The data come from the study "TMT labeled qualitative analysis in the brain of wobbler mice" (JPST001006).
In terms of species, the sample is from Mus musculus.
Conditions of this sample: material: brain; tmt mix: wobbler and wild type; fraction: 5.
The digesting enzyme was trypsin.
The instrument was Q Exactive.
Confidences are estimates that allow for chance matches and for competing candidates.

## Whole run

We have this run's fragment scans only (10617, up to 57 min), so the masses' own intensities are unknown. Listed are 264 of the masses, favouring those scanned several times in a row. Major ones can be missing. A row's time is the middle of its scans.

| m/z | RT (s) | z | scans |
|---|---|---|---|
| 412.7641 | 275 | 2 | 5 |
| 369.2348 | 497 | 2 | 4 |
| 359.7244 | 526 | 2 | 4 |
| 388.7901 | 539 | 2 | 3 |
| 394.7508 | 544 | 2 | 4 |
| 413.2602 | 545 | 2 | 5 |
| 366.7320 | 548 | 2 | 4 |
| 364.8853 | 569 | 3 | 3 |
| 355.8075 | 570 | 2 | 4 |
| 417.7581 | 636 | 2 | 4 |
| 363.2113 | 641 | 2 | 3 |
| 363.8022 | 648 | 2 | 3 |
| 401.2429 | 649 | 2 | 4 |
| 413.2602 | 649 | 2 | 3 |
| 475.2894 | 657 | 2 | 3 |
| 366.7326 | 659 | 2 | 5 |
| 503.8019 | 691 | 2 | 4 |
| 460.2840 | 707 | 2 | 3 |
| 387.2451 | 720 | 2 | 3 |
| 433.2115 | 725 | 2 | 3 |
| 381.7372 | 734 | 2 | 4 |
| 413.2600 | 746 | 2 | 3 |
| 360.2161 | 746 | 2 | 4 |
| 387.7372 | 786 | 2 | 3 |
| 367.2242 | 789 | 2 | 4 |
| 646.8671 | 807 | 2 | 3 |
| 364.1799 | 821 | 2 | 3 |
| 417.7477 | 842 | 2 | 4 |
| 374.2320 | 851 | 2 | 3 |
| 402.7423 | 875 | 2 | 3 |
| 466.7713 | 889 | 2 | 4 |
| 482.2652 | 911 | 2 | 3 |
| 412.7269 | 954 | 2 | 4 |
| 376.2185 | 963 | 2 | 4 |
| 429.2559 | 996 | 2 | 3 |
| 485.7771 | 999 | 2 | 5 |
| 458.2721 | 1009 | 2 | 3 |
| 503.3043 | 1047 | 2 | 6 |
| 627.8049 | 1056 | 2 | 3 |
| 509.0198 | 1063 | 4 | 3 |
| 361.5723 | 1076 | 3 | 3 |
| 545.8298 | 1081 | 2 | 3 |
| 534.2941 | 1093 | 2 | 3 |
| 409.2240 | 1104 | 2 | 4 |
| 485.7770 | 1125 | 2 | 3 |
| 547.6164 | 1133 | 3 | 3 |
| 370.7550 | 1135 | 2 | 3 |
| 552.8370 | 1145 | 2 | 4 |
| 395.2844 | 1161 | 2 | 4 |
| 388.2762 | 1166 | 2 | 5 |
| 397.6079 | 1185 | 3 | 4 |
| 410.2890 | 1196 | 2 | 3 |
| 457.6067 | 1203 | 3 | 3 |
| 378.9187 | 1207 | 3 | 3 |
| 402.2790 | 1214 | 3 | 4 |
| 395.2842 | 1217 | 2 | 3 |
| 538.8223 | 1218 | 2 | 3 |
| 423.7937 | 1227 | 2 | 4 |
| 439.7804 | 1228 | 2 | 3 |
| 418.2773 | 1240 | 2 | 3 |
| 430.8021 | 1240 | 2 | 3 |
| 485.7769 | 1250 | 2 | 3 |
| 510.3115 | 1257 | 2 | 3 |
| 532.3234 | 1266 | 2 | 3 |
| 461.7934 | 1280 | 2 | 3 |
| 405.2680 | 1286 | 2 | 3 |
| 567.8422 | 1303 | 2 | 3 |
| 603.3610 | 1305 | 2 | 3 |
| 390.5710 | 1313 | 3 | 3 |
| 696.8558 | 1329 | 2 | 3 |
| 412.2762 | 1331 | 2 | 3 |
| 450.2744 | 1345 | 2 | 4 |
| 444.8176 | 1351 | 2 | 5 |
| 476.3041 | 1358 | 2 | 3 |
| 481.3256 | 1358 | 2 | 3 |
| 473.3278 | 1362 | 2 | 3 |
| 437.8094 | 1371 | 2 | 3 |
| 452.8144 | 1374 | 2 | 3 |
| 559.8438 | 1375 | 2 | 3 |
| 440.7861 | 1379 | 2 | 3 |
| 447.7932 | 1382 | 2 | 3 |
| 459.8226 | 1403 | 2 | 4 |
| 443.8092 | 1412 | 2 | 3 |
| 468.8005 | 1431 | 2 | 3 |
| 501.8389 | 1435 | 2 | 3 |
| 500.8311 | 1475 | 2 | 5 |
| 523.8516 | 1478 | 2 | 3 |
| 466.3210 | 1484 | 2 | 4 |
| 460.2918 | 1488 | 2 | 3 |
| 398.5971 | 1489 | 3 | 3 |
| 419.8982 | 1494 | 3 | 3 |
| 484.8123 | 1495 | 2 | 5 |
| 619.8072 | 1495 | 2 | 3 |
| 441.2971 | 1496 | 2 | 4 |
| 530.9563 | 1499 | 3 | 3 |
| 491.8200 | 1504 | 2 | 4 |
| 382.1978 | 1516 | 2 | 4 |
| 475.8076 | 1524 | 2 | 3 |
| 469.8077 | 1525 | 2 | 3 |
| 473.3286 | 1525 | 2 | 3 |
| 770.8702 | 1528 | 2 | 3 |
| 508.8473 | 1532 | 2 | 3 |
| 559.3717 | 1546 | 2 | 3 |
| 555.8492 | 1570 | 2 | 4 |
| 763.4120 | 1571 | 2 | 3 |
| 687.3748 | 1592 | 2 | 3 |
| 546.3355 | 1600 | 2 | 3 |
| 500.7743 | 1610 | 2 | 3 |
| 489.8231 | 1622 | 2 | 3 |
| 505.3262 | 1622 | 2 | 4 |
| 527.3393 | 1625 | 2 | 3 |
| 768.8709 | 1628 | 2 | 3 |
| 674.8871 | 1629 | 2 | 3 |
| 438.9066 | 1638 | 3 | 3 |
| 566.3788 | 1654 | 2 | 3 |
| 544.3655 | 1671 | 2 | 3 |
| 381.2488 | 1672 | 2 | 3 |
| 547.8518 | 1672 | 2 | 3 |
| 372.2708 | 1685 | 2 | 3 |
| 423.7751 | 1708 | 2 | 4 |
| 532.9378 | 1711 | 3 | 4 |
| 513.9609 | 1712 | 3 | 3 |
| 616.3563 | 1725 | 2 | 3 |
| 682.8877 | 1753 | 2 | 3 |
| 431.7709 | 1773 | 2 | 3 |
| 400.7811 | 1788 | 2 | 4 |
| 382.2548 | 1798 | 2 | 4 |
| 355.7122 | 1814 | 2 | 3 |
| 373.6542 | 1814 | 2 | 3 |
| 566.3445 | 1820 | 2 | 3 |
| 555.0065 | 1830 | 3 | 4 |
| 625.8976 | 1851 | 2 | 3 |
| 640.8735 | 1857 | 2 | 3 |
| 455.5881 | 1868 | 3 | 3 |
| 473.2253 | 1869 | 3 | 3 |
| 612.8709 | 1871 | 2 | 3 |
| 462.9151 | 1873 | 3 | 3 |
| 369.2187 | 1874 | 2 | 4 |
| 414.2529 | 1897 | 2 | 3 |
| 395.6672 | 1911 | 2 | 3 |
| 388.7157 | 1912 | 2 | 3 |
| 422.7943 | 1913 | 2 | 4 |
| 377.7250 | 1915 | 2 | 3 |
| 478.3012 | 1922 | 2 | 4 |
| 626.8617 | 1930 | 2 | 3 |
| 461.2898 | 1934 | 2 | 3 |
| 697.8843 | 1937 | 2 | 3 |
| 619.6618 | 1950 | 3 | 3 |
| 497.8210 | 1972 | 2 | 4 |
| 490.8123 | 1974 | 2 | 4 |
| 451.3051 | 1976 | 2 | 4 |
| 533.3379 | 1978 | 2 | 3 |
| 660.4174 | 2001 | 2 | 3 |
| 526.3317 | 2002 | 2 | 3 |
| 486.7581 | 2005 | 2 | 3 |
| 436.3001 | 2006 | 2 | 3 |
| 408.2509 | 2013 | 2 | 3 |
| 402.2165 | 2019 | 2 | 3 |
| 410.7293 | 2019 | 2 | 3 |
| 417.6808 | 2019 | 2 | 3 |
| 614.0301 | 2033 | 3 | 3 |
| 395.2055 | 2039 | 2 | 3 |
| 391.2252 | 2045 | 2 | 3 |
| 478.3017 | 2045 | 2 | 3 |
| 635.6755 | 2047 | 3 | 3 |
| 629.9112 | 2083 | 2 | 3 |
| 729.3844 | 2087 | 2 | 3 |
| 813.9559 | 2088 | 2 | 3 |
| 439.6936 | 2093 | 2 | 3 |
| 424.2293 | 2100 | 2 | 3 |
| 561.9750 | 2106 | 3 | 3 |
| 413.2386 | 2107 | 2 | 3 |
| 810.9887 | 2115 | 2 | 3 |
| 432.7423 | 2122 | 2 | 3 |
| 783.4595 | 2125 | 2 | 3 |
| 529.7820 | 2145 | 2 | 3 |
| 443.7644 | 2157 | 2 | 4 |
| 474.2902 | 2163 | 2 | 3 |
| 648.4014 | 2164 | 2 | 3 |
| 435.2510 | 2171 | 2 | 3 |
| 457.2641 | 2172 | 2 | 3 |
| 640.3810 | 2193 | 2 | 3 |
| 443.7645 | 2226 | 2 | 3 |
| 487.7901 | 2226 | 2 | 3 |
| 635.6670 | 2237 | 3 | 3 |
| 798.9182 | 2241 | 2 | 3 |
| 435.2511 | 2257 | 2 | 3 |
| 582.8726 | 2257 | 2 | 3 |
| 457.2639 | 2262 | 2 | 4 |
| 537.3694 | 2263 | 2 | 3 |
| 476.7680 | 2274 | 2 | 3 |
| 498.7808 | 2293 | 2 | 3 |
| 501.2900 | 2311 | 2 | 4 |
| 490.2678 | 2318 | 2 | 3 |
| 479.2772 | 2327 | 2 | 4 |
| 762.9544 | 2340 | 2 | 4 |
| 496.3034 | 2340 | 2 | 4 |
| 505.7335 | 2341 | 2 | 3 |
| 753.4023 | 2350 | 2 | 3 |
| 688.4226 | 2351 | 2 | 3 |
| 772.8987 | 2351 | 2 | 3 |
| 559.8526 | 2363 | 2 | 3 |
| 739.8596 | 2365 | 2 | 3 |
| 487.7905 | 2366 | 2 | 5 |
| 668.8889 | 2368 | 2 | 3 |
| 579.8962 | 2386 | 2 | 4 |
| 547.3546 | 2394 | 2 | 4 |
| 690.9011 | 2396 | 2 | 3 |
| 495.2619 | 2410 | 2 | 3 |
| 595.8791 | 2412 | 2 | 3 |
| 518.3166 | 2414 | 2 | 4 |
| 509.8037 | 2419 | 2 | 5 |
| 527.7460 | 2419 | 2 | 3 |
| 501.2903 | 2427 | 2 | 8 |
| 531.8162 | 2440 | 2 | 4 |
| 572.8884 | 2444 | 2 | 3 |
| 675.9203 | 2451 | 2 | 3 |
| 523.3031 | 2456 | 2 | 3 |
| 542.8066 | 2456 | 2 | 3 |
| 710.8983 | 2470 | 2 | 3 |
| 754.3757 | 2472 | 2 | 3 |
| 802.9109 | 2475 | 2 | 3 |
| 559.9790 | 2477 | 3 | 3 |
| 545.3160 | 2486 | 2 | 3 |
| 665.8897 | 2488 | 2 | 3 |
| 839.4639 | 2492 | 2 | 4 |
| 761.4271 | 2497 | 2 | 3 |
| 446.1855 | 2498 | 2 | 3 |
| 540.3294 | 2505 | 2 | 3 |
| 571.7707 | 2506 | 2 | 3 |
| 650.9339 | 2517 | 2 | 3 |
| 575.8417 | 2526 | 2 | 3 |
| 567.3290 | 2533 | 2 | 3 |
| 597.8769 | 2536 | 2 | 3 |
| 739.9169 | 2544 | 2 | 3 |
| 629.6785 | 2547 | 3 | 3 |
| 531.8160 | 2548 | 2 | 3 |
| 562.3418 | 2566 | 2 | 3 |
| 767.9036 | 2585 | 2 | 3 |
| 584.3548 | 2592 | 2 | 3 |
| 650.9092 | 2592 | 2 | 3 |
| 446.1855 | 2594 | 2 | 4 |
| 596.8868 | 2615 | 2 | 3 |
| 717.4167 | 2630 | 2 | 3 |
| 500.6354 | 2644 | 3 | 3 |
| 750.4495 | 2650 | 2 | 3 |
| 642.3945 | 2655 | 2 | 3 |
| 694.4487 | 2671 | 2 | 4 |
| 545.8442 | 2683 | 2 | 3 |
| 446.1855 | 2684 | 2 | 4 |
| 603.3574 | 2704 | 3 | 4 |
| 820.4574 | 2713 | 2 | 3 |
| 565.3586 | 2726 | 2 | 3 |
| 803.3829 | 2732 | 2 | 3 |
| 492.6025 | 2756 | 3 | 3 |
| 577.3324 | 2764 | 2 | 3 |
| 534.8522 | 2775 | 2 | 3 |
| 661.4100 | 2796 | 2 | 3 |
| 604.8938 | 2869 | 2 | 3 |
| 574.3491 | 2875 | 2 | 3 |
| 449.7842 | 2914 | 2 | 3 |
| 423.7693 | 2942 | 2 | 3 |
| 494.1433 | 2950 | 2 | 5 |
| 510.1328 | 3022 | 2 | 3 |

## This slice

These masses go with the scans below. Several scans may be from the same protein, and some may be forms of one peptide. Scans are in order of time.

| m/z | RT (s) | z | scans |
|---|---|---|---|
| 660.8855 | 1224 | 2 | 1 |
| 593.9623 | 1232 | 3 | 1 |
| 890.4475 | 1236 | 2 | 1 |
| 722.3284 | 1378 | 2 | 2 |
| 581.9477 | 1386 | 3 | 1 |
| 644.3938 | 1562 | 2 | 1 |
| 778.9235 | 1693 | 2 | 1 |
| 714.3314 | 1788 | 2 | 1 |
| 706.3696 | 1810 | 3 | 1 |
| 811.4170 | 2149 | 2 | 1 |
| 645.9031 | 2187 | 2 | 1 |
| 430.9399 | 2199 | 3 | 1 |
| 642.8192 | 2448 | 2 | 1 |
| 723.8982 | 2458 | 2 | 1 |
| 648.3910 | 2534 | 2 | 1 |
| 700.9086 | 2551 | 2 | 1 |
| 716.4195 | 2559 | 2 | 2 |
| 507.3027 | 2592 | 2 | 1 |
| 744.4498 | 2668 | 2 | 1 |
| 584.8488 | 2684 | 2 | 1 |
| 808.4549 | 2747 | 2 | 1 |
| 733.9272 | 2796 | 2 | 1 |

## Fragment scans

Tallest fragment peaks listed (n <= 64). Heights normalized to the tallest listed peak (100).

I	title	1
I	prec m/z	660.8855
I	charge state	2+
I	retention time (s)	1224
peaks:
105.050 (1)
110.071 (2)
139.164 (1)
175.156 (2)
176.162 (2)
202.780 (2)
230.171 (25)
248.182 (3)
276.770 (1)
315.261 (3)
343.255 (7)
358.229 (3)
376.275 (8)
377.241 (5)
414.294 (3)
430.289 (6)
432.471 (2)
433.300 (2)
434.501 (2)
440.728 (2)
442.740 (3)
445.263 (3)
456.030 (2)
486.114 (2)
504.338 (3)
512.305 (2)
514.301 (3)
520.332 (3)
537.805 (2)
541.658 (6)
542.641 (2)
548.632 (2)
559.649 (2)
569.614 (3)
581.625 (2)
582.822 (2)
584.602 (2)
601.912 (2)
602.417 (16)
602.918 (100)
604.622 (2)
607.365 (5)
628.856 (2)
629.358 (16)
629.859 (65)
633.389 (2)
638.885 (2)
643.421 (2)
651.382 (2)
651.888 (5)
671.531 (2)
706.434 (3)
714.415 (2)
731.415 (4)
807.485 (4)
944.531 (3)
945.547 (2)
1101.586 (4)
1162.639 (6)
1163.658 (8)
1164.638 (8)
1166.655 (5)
Peak assignments: Imm-H at 110.07, tag ion at 230.17, y1+ at 376.28, b1+ at 377.24, b2+ at 514.30, y3+ at 520.33, y4+ at 607.37, precursor-H2O++ at 651.89, y5+ at 706.43, b4+ at 714.42, y6+ at 807.49, y7+ at 944.53
Rank 1: [+229.1629]-FHTVSGSK[+229.1629]
Certainty: 90%
Source protein: Heterogeneous nuclear ribonucleoprotein A/B (Hnrnpab, Q99020)

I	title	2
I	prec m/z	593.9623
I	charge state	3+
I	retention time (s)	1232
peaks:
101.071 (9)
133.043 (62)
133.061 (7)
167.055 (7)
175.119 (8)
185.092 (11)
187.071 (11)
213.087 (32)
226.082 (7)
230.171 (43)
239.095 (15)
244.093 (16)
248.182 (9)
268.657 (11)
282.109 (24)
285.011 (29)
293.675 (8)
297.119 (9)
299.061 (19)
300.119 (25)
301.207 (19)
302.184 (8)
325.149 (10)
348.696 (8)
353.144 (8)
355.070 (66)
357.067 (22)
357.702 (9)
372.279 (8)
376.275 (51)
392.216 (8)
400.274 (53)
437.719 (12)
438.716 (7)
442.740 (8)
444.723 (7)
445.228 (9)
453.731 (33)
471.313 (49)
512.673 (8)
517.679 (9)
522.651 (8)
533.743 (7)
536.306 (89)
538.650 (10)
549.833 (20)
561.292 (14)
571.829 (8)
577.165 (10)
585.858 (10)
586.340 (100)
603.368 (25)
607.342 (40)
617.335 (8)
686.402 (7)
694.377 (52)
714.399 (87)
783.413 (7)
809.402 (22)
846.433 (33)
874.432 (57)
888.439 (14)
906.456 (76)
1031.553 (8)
Peak assignments: Imm-Q at 101.07, Imm-C(cam) at 133.04, internal-PD-CO at 185.09, internal-AD at 187.07, internal-PD at 213.09, tag ion at 230.17, internal-DQ at 244.09, y2++ at 268.66, internal-PDS-H2O at 282.11, internal-PDS at 300.12, b1+ at 301.21, a2+ at 372.28, y1+ at 376.28, b2+ at 400.27, y6-H2O++ at 444.72, y6++ at 453.73, b3+ at 471.31, y7++ at 533.74, y2+ at 536.31, b4+ at 586.34, y3+ at 607.34, a5+ at 686.40, y4+ at 694.38, b5+ at 714.40, y5+ at 809.40, a6+ at 846.43, b6+ at 874.43, y6-H2O+ at 888.44, y6+ at 906.46
Rank 1: [+229.1629]-AVADQC[+57.0215]PDSAC[+57.0215]K[+229.1629]
Certainty: 99%
Source protein: Catenin alpha-2 (Ctnna2, Q61301)

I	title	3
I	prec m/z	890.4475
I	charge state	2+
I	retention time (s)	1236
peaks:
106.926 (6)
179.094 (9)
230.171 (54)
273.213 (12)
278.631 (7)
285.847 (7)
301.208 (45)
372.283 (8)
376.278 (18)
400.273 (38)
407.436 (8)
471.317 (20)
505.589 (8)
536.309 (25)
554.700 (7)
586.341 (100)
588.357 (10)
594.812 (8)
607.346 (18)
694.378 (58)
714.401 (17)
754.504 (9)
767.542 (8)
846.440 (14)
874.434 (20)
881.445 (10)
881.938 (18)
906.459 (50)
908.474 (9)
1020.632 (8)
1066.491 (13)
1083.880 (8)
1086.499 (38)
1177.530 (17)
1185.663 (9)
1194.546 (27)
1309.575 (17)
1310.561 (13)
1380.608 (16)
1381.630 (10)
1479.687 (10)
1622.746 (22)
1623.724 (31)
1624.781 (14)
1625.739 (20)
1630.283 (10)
Same neutral mass as scan 2, at another charge and at about the same time. Shared peaks include scan 2's b4+, b5+, b6+, y1+, y2+, y3+, y4+ and y6+.
Peak assignments: tag ion at 230.17, a1+ at 273.21, b1+ at 301.21, a2+ at 372.28, y1+ at 376.28, b2+ at 400.27, b3+ at 471.32, y2+ at 536.31, b4+ at 586.34, y3+ at 607.35, y4+ at 694.38, b5+ at 714.40, a6+ at 846.44, b6+ at 874.43, precursor-H2O++ at 881.45, precursor-NH3++ at 881.94, y6+ at 906.46, y7+ at 1066.49, b8+ at 1086.50, y8-NH3+ at 1177.53, y8+ at 1194.55, y9+ at 1309.58, y10+ at 1380.61, y11+ at 1479.69
Rank 1: [+229.1629]-AVADQC[+57.0215]PDSAC[+57.0215]K[+229.1629]
Certainty: 90%
Source protein: Catenin alpha-2 (Ctnna2, Q61301)

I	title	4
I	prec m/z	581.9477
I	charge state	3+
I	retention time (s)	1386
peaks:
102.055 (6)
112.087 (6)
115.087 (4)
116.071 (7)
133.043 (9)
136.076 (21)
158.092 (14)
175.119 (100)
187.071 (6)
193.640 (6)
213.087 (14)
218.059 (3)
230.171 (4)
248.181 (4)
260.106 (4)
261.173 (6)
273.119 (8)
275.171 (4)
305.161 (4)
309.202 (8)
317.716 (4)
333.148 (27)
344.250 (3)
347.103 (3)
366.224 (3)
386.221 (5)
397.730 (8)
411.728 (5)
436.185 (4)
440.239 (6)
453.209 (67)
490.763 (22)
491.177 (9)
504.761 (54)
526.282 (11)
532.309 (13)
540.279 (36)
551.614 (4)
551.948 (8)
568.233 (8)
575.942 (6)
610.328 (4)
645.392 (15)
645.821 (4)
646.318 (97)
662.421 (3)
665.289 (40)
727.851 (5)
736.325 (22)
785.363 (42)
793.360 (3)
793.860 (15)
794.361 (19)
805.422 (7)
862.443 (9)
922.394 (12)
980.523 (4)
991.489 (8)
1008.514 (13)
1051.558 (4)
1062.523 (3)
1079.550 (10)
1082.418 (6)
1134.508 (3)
Peak assignments: Imm-E at 102.06, Imm-R-NH3 at 112.09, Imm-C(cam) at 133.04, Imm-Y at 136.08, y1-NH3+ at 158.09, y1+ at 175.12, internal-GE at 187.07, b1++ at 193.64, internal-PD at 213.09, internal-C[+57.0215]G at 218.06, tag ion at 230.17, y2-NH3+ at 273.12, b2++ at 275.17, y5++ at 333.15, internal-C[+57.0215]GE at 347.10, b4++ at 411.73, y3-NH3+ at 436.19, b5++ at 440.24, y3+ at 453.21, internal-PDYD at 491.18, b6++ at 504.76, b2-NH3+ at 532.31, b7++ at 540.28, y4+ at 568.23, precursor-H2O+++ at 575.94, b3-NH3+ at 645.39, b9++ at 646.32, b3+ at 662.42, y5+ at 665.29, b10++ at 727.85, y6+ at 736.33, b11++ at 785.36, b4-NH3+ at 805.42, b5-NH3+ at 862.44, y8+ at 922.39, a6+ at 980.52, b6-NH3+ at 991.49, b6+ at 1008.51, a7+ at 1051.56, b7-NH3+ at 1062.52, b7+ at 1079.55, y9+ at 1082.42
Rank 1: [+229.1629]-RYIC[+57.0215]GEAPDYDR
Certainty: 99%
Source protein: Glutathione S-transferase Mu 5 (Gstm5, P48774)

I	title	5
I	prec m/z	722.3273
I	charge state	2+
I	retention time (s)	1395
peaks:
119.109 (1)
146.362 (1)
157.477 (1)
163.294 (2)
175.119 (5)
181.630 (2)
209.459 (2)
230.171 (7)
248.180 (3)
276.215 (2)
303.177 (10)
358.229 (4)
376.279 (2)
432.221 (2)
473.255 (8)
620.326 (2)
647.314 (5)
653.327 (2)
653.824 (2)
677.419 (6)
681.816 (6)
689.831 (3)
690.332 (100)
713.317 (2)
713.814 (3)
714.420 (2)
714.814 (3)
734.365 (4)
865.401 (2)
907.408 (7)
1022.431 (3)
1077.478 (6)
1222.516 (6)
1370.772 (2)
Peak assignments: y1+ at 175.12, tag ion at 230.17, y2+ at 303.18, b1+ at 358.23, y3+ at 432.22, b2+ at 473.26, b3+ at 620.33, precursor-CH4SO++ at 690.33, precursor-H2O++ at 713.32, precursor-NH3++ at 713.81, b4+ at 734.37, b5+ at 865.40, y7-CH4SO+ at 907.41, y8-CH4SO+ at 1022.43
Rank 1: [+229.1629]-QDFNMM[+15.9949]EQR
Certainty: 90%
Other possibilities: [+229.1629]-QDFNM[+15.9949]MEQR, 10%
The fragments leave the site open.
Source protein: Gamma-adducin (Add3, Q9QYB5)

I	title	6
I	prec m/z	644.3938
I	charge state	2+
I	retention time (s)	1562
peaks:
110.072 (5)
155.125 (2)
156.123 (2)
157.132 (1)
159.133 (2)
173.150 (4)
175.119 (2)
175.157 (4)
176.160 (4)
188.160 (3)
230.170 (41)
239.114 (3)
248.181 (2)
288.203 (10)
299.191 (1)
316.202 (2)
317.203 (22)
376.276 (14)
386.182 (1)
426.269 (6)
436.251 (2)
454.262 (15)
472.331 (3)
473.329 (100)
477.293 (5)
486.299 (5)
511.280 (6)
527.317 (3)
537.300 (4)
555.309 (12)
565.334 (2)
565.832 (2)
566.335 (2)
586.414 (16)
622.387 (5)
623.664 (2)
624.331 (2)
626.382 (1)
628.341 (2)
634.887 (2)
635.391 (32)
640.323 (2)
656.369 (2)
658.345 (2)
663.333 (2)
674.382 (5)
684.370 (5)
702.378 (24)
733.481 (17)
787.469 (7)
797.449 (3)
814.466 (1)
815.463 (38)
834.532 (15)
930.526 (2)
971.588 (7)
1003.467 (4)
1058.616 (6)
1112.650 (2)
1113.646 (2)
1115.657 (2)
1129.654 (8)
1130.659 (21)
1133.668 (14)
Peak assignments: Imm-H at 110.07, tag ion at 230.17, internal-HT at 239.11, b1+ at 317.20, y1+ at 376.28, internal-HTF at 386.18, a2+ at 426.27, b2-H2O+ at 436.25, b2+ at 454.26, y2+ at 473.33, y6-H2O++ at 477.29, y6++ at 486.30, a3+ at 527.32, b3-H2O+ at 537.30, b3+ at 555.31, y3+ at 586.41, precursor-H2O++ at 635.39, a4+ at 674.38, b4-H2O+ at 684.37, b4+ at 702.38, y4+ at 733.48, a5+ at 787.47, b5-H2O+ at 797.45, b5+ at 815.46, y5+ at 834.53, y6+ at 971.59
Rank 1: [+229.1629]-SHTFLPK[+229.1629]
Certainty: 99%
Source protein: 2',3'-cyclic-nucleotide 3'-phosphodiesterase (Cnp, P16330)

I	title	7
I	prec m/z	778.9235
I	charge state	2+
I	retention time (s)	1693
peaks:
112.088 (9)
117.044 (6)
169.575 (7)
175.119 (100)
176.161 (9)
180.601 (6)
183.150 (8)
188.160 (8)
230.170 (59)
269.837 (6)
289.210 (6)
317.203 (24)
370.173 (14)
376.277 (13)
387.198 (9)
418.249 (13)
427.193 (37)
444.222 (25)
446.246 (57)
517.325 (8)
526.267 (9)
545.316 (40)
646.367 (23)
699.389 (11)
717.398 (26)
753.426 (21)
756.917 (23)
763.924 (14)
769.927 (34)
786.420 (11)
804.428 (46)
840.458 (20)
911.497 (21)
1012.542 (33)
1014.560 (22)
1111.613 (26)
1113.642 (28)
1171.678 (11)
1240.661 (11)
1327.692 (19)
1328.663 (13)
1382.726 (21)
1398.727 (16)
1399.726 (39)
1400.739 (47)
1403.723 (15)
Peak assignments: Imm-R-NH3 at 112.09, y1+ at 175.12, tag ion at 230.17, a1+ at 289.21, b1+ at 317.20, y3-NH3+ at 370.17, y3+ at 387.20, a2+ at 418.25, y4-NH3+ at 427.19, y4+ at 444.22, b2+ at 446.25, a3+ at 517.33, y5-NH3+ at 526.27, b3+ at 545.32, b4+ at 646.37, b5-H2O+ at 699.39, b5+ at 717.40, y7+ at 753.43, precursor-H2O++ at 769.93, b6-H2O+ at 786.42, b6+ at 804.43, y8+ at 840.46, y9+ at 911.50, y10+ at 1012.54, b8+ at 1014.56, y11+ at 1111.61, b9+ at 1113.64, y12+ at 1240.66, b12+ at 1382.73
Rank 1: [+229.1629]-SEVTASPLVGPDR
Certainty: 99%
Source protein: Serine/threonine-protein kinase MARK1 (Mark1, Q8VHJ5)

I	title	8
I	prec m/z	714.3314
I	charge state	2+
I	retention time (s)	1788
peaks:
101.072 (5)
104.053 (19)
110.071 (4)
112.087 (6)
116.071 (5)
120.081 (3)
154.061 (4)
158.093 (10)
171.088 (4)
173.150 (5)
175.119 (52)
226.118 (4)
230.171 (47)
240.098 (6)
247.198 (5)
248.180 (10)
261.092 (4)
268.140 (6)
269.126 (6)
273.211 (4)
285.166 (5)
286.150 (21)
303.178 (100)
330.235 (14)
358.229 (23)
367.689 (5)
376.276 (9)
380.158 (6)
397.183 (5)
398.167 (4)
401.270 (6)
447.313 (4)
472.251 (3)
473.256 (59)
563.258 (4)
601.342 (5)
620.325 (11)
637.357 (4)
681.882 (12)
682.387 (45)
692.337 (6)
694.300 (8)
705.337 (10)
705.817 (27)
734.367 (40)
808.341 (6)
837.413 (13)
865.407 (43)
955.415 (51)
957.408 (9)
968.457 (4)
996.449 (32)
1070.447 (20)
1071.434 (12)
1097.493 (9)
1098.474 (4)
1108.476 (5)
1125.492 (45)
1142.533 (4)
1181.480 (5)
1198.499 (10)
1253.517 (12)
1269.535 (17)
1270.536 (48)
Against scan 5, this peptide measures about 15.99 Da lighter. Shared peaks include that scan's b1+, b2+, b3+, b4+, b5+, y1+ and y2+.
Peak assignments: Imm-Q at 101.07, Imm-M at 104.05, Imm-R-NH3 at 112.09, Imm-F at 120.08, y1-NH3+ at 158.09, y1+ at 175.12, tag ion at 230.17, internal-ME at 261.09, y2-H2O+ at 285.17, y2-NH3+ at 286.15, y2+ at 303.18, a1+ at 330.24, b1+ at 358.23, b2+ at 473.26, y4+ at 563.26, b3+ at 620.33, y5+ at 694.30, precursor-H2O++ at 705.34, precursor-NH3++ at 705.82, b4+ at 734.37, y6+ at 808.34, a5+ at 837.41, b5+ at 865.41, y7+ at 955.42, a6+ at 968.46, b6+ at 996.45, y8+ at 1070.45, a7+ at 1097.49, b7+ at 1125.49
Rank 1: [+229.1629]-QDFNMMEQR
Certainty: 99%
Source protein: Gamma-adducin (Add3, Q9QYB5)

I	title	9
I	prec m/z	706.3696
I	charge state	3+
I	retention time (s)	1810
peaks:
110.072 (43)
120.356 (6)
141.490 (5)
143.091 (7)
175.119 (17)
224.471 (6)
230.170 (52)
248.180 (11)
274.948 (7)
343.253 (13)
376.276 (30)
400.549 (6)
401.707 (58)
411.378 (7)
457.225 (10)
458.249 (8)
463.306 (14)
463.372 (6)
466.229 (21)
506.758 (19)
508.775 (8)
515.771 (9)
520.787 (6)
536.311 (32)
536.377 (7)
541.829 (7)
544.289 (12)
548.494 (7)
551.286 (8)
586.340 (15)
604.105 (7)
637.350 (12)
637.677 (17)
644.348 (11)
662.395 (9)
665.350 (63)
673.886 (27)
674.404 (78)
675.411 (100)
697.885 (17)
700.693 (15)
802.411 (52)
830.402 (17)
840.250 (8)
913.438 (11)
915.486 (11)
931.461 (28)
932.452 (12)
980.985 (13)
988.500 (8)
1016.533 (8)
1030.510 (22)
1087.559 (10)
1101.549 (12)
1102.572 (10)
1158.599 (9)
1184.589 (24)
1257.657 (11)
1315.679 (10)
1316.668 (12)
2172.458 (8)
Peak assignments: Imm-H at 110.07, tag ion at 230.17, b1+ at 343.25, y1+ at 376.28, y4++ at 401.71, y5++ at 458.25, y6++ at 508.78, y2+ at 536.31, y7++ at 544.29, b3+ at 586.34, y9++ at 644.35, y3+ at 665.35, precursor-NH3+++ at 700.69, y4+ at 802.41, b5+ at 830.40, b6-H2O+ at 913.44, y5+ at 915.49, b6+ at 931.46, y6+ at 1016.53, b7+ at 1030.51, y7+ at 1087.56, b8+ at 1101.55, b9-H2O+ at 1184.59, b10+ at 1315.68
Rank 1: [+229.1629]-LQDEDTVATLHEC[+57.0215]K[+229.1629]
Certainty: 99%
Source protein: 2',3'-cyclic-nucleotide 3'-phosphodiesterase (Cnp, P16330)

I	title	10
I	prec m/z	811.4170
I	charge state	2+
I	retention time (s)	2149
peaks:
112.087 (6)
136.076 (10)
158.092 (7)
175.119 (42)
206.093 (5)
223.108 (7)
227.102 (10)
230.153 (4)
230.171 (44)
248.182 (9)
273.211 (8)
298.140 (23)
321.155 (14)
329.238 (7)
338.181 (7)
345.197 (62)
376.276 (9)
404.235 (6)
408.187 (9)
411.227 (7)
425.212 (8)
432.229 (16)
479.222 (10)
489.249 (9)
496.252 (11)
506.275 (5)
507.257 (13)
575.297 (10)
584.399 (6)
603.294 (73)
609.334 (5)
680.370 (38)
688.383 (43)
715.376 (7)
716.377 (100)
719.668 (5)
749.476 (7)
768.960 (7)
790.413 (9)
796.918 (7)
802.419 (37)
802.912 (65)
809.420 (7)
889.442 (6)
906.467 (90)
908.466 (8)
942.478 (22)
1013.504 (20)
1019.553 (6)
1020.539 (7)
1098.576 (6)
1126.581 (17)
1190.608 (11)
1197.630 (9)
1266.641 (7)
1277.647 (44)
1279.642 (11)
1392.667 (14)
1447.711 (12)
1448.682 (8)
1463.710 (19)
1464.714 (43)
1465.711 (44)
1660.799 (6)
Peak assignments: Imm-R-NH3 at 112.09, Imm-Y at 136.08, y1-NH3+ at 158.09, y1+ at 175.12, internal-PE at 227.10, tag ion at 230.17, internal-PEA at 298.14, y2-NH3+ at 321.16, y2+ at 338.18, b1+ at 345.20, a2+ at 404.24, y3-NH3+ at 408.19, internal-IPEA at 411.23, y3+ at 425.21, b2+ at 432.23, y4-NH3+ at 479.22, b3+ at 489.25, y4+ at 496.25, a4+ at 575.30, b4+ at 603.29, y5+ at 609.33, y6+ at 680.37, a5+ at 688.38, b5+ at 716.38, precursor-H2O++ at 802.42, precursor-NH3++ at 802.91, y7+ at 809.42, y8-NH3+ at 889.44, y8+ at 906.47, b7+ at 942.48, b8+ at 1013.50, y9+ at 1019.55, b9+ at 1126.58, y11+ at 1190.61, b10+ at 1197.63, b11-H2O+ at 1266.64, y12+ at 1277.65, b12+ at 1447.71
Rank 1: [+229.1629]-DSGNIPEAIASYR
Certainty: 99%
Source protein: UDP-N-acetylglucosamine--peptide N-acetylglucosaminyltransferase 110 kDa subunit (Ogt, Q8CGY8)

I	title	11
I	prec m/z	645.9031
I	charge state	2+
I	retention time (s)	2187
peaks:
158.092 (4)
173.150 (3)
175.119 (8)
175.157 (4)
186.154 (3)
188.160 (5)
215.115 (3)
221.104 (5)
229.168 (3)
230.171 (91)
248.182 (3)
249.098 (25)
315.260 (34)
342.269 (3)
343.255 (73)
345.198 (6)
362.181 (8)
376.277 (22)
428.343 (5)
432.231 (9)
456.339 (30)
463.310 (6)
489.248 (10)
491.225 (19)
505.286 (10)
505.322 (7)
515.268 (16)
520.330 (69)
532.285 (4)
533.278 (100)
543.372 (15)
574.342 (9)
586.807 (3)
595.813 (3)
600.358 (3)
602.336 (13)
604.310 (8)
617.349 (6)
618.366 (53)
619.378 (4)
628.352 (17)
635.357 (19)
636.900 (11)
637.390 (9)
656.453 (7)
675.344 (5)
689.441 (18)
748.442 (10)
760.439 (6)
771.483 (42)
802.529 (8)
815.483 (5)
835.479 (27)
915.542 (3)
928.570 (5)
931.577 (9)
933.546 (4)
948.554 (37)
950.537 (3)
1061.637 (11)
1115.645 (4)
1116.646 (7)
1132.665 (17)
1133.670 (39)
Peak assignments: tag ion at 230.17, a1+ at 315.26, b1+ at 343.26, y1+ at 376.28, a2+ at 428.34, b2+ at 456.34, y2+ at 463.31, y3+ at 520.33, b3+ at 543.37, y4-H2O+ at 617.35, y4+ at 635.36, precursor-H2O++ at 636.90, precursor-NH3++ at 637.39, b4+ at 656.45, y5+ at 748.44, b5+ at 771.48, y6+ at 835.48, b7+ at 915.54, y7+ at 948.55
Rank 1: [+229.1629]-IISLDGSK[+229.1629]
Certainty: 99%
Source protein: Homer protein homolog 1 (Homer1, Q9Z2Y3)

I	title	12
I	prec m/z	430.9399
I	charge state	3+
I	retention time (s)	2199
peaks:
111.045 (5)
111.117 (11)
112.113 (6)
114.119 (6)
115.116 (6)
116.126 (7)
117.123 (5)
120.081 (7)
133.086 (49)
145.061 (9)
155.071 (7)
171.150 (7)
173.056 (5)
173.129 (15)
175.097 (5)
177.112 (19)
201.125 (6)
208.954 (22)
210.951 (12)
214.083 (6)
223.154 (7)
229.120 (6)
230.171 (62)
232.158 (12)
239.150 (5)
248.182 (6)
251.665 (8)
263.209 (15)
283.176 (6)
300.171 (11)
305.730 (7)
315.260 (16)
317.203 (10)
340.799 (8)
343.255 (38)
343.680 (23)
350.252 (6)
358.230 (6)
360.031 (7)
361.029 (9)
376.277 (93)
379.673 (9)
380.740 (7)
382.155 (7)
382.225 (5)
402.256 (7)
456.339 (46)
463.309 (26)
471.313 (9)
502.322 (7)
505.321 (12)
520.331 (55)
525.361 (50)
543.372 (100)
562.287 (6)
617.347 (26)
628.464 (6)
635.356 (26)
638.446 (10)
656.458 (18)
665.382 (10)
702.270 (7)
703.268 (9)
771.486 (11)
Same neutral mass as scan 11, in a different charge state and at about the same time. The peaks in common include scan 11's b2+, b3+, b4+, b5+, y1+, y2+, y3+ and y4+.
Peak assignments: internal-GS at 145.06, internal-DG at 173.06, internal-IS-CO at 173.13, internal-IS at 201.13, y2-H2O++ at 223.15, internal-LD at 229.12, tag ion at 230.17, y2++ at 232.16, y3-H2O++ at 251.67, a1+ at 315.26, b1+ at 343.26, y1+ at 376.28, b2+ at 456.34, y2+ at 463.31, y3-H2O+ at 502.32, y3+ at 520.33, b3-H2O+ at 525.36, b3+ at 543.37, y4-H2O+ at 617.35, a4+ at 628.46, y4+ at 635.36, b4-H2O+ at 638.45, b4+ at 656.46, b5+ at 771.49
Rank 1: [+229.1629]-IISLDGSK[+229.1629]
Certainty: 99%
Source protein: Homer protein homolog 1 (Homer1, Q9Z2Y3)

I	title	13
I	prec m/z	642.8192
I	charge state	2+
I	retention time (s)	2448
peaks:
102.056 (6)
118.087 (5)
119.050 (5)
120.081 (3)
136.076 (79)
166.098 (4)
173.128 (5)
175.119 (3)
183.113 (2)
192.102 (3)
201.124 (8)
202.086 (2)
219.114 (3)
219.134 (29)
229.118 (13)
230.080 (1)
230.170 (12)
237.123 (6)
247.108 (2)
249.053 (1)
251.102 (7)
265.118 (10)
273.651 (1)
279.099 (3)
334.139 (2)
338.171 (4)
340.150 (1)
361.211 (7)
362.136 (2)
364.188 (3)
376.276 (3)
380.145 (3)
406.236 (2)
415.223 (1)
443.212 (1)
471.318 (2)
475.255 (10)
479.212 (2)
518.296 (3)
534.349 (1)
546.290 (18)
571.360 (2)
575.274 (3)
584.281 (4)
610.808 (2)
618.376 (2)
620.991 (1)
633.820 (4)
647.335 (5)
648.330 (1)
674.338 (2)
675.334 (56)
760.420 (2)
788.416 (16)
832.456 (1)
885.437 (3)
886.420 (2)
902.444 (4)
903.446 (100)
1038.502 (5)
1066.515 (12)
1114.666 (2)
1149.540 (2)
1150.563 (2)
Peak assignments: Imm-E at 102.06, y1+ at 118.09, Imm-Y at 136.08, y2-H2O+ at 201.12, y2+ at 219.13, internal-LD at 229.12, tag ion at 230.17, internal-YT-CO at 237.12, internal-YT-H2O at 247.11, internal-DY-CO at 251.10, internal-YT at 265.12, internal-DY at 279.10, b1+ at 361.21, internal-DYT-H2O at 362.14, y3-H2O+ at 364.19, internal-DYT at 380.15, b2+ at 475.26, y4-H2O+ at 479.21, a3+ at 518.30, b3+ at 546.29, precursor-H2O++ at 633.82, a4+ at 647.34, b4+ at 675.33, a5+ at 760.42, b5+ at 788.42, b6-H2O+ at 885.44, b6-NH3+ at 886.42, b6+ at 903.45, b7+ at 1066.52, b8-H2O+ at 1149.54
Rank 1: [+229.1629]-MNAELDYTV
Certainty: 99%
Source protein: Glycolipid transfer protein (Gltp, Q9JL62)

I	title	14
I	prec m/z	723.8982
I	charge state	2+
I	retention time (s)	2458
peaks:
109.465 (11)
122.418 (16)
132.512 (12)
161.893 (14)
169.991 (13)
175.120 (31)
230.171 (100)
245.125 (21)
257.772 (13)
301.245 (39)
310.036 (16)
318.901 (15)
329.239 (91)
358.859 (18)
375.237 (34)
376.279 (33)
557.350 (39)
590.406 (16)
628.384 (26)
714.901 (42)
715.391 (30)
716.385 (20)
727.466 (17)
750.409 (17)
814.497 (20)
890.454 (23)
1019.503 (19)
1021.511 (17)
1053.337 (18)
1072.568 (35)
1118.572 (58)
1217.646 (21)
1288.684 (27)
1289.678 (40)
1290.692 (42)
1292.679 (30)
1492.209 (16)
Peak assignments: y1+ at 175.12, tag ion at 230.17, y2-NH3+ at 245.13, a1+ at 301.25, b1+ at 329.24, y3+ at 375.24, b3+ at 557.35, b4+ at 628.38, precursor-H2O++ at 714.90, precursor-NH3++ at 715.39, b5+ at 727.47, b6+ at 814.50, y8+ at 890.45, y9+ at 1019.50, b8+ at 1072.57, y10+ at 1118.57
Rank 1: [+229.1629]-VVEAVSEELSR
Certainty: 99%
Source protein: Exocyst complex component 2 (Exoc2, Q9D4H1)

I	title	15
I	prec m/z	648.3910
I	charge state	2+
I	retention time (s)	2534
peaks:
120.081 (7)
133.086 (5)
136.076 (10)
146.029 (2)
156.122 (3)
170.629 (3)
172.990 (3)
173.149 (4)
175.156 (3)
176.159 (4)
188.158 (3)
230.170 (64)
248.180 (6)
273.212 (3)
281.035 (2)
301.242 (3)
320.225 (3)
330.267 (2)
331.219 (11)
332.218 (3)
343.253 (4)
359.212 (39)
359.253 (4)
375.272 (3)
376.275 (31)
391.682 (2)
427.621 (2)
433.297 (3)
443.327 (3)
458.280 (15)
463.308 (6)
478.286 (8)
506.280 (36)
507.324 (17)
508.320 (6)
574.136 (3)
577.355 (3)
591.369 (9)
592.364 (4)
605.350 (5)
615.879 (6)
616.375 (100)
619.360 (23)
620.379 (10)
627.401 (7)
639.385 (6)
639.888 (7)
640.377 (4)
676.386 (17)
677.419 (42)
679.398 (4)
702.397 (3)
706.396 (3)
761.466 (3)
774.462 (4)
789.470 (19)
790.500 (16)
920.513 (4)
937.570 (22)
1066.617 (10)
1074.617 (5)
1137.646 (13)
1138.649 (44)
Peak assignments: Imm-F at 120.08, tag ion at 230.17, a1+ at 331.22, b1+ at 359.21, y1-NH3+ at 359.25, y1+ at 376.28, a2+ at 478.29, b2+ at 506.28, a3+ at 591.37, b3+ at 619.36, precursor-H2O++ at 639.39, precursor-NH3++ at 639.89, b4+ at 676.39, y4+ at 677.42, b5+ at 789.47, y5+ at 790.50, b6+ at 920.51, y6+ at 937.57
Rank 1: [+229.1629]-EFIGIMK[+229.1629]
Certainty: 99%
Source protein: Calcium uptake protein 3, mitochondrial (Micu3, Q9CTY5)

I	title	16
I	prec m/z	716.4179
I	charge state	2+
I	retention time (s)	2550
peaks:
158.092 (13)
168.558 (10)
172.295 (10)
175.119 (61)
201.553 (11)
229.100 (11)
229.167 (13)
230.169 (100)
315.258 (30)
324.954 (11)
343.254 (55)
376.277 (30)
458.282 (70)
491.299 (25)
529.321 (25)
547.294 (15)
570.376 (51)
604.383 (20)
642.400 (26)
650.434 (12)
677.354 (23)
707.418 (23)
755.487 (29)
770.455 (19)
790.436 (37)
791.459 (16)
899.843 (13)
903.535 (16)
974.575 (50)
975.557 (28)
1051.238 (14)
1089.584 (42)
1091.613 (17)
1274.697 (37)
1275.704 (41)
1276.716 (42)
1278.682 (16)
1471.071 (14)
Peak assignments: y1-NH3+ at 158.09, y1+ at 175.12, tag ion at 230.17, a1+ at 315.26, b1+ at 343.25, b2+ at 458.28, b3+ at 529.32, b4+ at 642.40, y6+ at 677.35, precursor-H2O++ at 707.42, b5+ at 755.49, y7+ at 790.44, y8+ at 903.54, y9+ at 974.58, y10+ at 1089.58
Rank 1: [+229.1629]-IDAILSSSQIR
Certainty: 99%
Source protein: Spermatogenesis-defective protein 39 homolog (Vipas39, Q8BGQ1)

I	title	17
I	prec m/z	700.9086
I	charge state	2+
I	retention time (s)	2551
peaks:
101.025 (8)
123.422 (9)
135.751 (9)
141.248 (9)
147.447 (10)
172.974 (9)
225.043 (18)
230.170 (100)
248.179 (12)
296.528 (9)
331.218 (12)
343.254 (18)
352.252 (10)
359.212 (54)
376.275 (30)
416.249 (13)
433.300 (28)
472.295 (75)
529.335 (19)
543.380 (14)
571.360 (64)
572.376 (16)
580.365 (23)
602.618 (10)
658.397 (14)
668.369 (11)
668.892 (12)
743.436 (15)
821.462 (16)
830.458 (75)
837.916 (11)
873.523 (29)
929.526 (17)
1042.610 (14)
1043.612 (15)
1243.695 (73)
Peak assignments: tag ion at 230.17, a1+ at 331.22, b1+ at 359.21, y1+ at 376.28, y2+ at 433.30, b2+ at 472.30, b3+ at 571.36, y3+ at 580.37, b4+ at 658.40, y4+ at 743.44, b5+ at 821.46, y5+ at 830.46, y6+ at 929.53, y7+ at 1042.61, y7+ isotope at 1043.61
Rank 1: [+229.1629]-ELVSYFGK[+229.1629]
Certainty: 99%
Source protein: 2',3'-cyclic-nucleotide 3'-phosphodiesterase (Cnp, P16330)

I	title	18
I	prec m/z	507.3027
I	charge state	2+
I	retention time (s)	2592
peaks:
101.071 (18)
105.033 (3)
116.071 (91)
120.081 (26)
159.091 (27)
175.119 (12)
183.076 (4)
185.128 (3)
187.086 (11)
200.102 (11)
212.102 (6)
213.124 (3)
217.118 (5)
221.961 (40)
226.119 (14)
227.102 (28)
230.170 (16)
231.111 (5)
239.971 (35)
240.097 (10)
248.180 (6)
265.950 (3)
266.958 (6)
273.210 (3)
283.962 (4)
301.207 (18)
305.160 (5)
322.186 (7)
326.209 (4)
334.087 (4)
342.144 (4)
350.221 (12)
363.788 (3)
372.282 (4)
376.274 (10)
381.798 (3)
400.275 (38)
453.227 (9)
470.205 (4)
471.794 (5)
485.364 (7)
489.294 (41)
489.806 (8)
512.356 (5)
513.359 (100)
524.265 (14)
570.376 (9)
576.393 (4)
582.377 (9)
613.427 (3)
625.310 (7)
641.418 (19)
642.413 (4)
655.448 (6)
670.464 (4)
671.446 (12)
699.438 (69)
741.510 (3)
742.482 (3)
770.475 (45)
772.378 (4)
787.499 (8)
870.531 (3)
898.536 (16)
Peak assignments: Imm-Q at 101.07, y1+ at 116.07, Imm-W at 159.09, internal-AQ at 200.10, y2-H2O+ at 226.12, y2-NH3+ at 227.10, tag ion at 230.17, a1+ at 273.21, b1+ at 301.21, a2+ at 372.28, b2+ at 400.28, a3+ at 485.36, b3+ at 513.36, a4+ at 671.45, b4+ at 699.44, a5+ at 742.48, b5+ at 770.48, b6+ at 898.54
Rank 1: [+229.1629]-AVLWAQP
Certainty: 98%
Source protein: Autophagy-related protein 16-1 (Atg16l1, Q8C0J2)

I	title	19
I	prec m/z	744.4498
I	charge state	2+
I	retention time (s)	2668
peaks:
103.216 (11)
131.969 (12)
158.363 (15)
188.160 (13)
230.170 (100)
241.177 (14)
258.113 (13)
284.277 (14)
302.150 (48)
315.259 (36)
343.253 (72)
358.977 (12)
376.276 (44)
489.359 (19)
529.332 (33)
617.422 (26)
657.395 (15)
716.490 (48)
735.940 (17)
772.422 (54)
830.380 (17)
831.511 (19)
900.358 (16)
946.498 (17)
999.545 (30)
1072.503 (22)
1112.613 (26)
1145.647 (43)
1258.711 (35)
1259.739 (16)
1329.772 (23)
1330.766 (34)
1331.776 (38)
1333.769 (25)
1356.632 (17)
Peak assignments: tag ion at 230.17, a1+ at 315.26, b1+ at 343.25, y1+ at 376.28, y2+ at 489.36, b2+ at 529.33, y3+ at 617.42, b3+ at 657.40, y4+ at 716.49, precursor-NH3++ at 735.94, b4+ at 772.42, y5+ at 831.51, b6+ at 999.55, b7+ at 1112.61, y7+ at 1145.65
Rank 1: [+229.1629]-IWQDVQLK[+229.1629]
Certainty: 99%
Source protein: Syndetin (Vps50, Q8CI71)

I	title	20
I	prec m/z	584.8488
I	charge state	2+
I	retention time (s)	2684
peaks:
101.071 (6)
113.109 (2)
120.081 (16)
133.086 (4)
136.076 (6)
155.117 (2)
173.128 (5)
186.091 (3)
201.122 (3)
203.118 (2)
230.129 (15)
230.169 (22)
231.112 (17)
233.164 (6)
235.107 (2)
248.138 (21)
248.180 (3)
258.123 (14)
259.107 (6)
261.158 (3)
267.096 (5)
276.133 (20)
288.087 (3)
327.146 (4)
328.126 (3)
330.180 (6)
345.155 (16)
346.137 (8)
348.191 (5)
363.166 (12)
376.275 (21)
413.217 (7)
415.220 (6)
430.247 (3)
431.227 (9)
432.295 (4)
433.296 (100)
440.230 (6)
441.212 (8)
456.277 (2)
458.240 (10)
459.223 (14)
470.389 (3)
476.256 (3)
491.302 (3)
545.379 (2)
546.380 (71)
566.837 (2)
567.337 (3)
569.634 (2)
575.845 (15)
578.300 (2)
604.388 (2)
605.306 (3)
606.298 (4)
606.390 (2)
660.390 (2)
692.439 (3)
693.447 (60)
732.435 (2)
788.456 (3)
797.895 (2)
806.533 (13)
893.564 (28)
Peak assignments: a1+ at 101.07, Imm-F at 120.08, internal-SL-CO at 173.13, internal-SL at 201.12, tag ion at 230.17, internal-LF-CO at 233.16, internal-FS at 235.11, a2+ at 248.14, b2-H2O+ at 258.12, b2-NH3+ at 259.11, internal-LF at 261.16, b2+ at 276.13, internal-FSL-H2O at 330.18, b3-H2O+ at 345.16, b3-NH3+ at 346.14, internal-FSL at 348.19, b3+ at 363.17, y1+ at 376.28, y2+ at 433.30, b4-H2O+ at 458.24, b4-NH3+ at 459.22, y3+ at 546.38, precursor-H2O++ at 575.85, b5-H2O+ at 605.31, y4+ at 693.45, y5+ at 806.53, y6+ at 893.56
Rank 1: QFSLFLGK[+229.1629]
Certainty: 99%
Source protein: Glutathione S-transferase Mu 5 (Gstm5, P48774)

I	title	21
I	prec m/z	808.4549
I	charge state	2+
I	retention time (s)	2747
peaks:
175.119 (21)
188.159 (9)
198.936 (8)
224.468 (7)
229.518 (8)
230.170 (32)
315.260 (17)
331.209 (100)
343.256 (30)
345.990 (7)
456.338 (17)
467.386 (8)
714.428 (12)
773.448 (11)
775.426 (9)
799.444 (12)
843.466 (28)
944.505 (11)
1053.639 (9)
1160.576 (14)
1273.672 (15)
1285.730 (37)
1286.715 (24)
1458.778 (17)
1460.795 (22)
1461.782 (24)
Peak assignments: y1+ at 175.12, tag ion at 230.17, a1+ at 315.26, y3+ at 331.21, b1+ at 343.26, b2+ at 456.34, b4+ at 714.43, y7+ at 773.45, precursor-H2O++ at 799.44, b5+ at 843.47, b6+ at 944.51, y10+ at 1160.58, y11+ at 1273.67, b9+ at 1285.73
Rank 1: [+229.1629]-LLEEETLIDGVR
Certainty: 99%
Source protein: Cholesterol 24-hydroxylase (Cyp46a1, Q9WVK8)

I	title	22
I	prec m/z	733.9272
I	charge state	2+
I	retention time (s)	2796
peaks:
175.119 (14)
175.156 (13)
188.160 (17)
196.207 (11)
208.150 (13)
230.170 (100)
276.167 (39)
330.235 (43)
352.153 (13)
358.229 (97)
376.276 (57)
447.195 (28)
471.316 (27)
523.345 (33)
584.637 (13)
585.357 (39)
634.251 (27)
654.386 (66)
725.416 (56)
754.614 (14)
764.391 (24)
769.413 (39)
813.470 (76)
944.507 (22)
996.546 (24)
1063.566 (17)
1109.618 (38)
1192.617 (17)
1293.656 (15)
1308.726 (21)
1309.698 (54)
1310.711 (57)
Peak assignments: tag ion at 230.17, a1+ at 330.24, b1+ at 358.23, y1+ at 376.28, b2+ at 471.32, y2+ at 523.35, b3+ at 585.36, y3+ at 654.39, precursor-NH3++ at 725.42, y4+ at 769.41, b5+ at 813.47, b6+ at 944.51, y6+ at 996.55, y7+ at 1109.62
Rank 1: [+229.1629]-QLNLDMFK[+229.1629]
Certainty: 99%
Source protein: Clavesin-1 (Clvs1, Q9D4C9)

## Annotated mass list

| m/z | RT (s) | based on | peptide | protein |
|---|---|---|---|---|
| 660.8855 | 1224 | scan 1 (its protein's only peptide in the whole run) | [+229.1629]-FHTVSGSK[+229.1629] | Hnrnpab (rests on one peptide) |
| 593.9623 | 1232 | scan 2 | [+229.1629]-AVADQC[+57.0215]PDSAC[+57.0215]K[+229.1629] | Ctnna2 |
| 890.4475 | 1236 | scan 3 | [+229.1629]-AVADQC[+57.0215]PDSAC[+57.0215]K[+229.1629] | Ctnna2 |
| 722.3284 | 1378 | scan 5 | [+229.1629]-QDFNMM[+15.9949]EQR (site uncertain) | Add3 |
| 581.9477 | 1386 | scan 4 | [+229.1629]-RYIC[+57.0215]GEAPDYDR | Gstm5 |
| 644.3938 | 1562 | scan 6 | [+229.1629]-SHTFLPK[+229.1629] | Cnp |
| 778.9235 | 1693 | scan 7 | [+229.1629]-SEVTASPLVGPDR | Mark1 |
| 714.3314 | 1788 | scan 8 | [+229.1629]-QDFNMMEQR | Add3 |
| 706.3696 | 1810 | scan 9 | [+229.1629]-LQDEDTVATLHEC[+57.0215]K[+229.1629] | Cnp |
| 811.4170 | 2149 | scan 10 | [+229.1629]-DSGNIPEAIASYR | Ogt |
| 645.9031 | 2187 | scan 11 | [+229.1629]-IISLDGSK[+229.1629] | Homer1 |
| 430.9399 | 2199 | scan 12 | [+229.1629]-IISLDGSK[+229.1629] | Homer1 |
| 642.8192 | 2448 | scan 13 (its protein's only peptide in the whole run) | [+229.1629]-MNAELDYTV | Gltp (rests on one peptide) |
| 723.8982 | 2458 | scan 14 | [+229.1629]-VVEAVSEELSR | Exoc2 |
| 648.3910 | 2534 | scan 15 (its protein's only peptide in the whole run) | [+229.1629]-EFIGIMK[+229.1629] | Micu3 (rests on one peptide) |
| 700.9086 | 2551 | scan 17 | [+229.1629]-ELVSYFGK[+229.1629] | Cnp |
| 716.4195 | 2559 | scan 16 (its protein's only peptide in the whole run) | [+229.1629]-IDAILSSSQIR | Vipas39 (rests on one peptide) |
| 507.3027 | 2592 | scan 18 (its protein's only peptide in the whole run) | [+229.1629]-AVLWAQP | Atg16l1 (rests on one peptide) |
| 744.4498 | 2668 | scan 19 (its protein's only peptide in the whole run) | [+229.1629]-IWQDVQLK[+229.1629] | Vps50 (rests on one peptide) |
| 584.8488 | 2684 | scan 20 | QFSLFLGK[+229.1629] | Gstm5 |
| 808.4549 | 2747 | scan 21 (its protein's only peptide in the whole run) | [+229.1629]-LLEEETLIDGVR | Cyp46a1 (rests on one peptide) |
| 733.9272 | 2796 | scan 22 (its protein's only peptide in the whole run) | [+229.1629]-QLNLDMFK[+229.1629] | Clvs1 (rests on one peptide) |

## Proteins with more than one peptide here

- Scans 4 and 20: 2 peptides of Glutathione S-transferase Mu 5 (Gstm5, P48774). These scans cover residues 35-46 and 140-147 of its 224 residues.
- Scans 6, 9 and 17: 3 peptides of 2',3'-cyclic-nucleotide 3'-phosphodiesterase (Cnp, P16330). These scans cover residues 9-15, 37-50 and 236-243 of its 420 residues.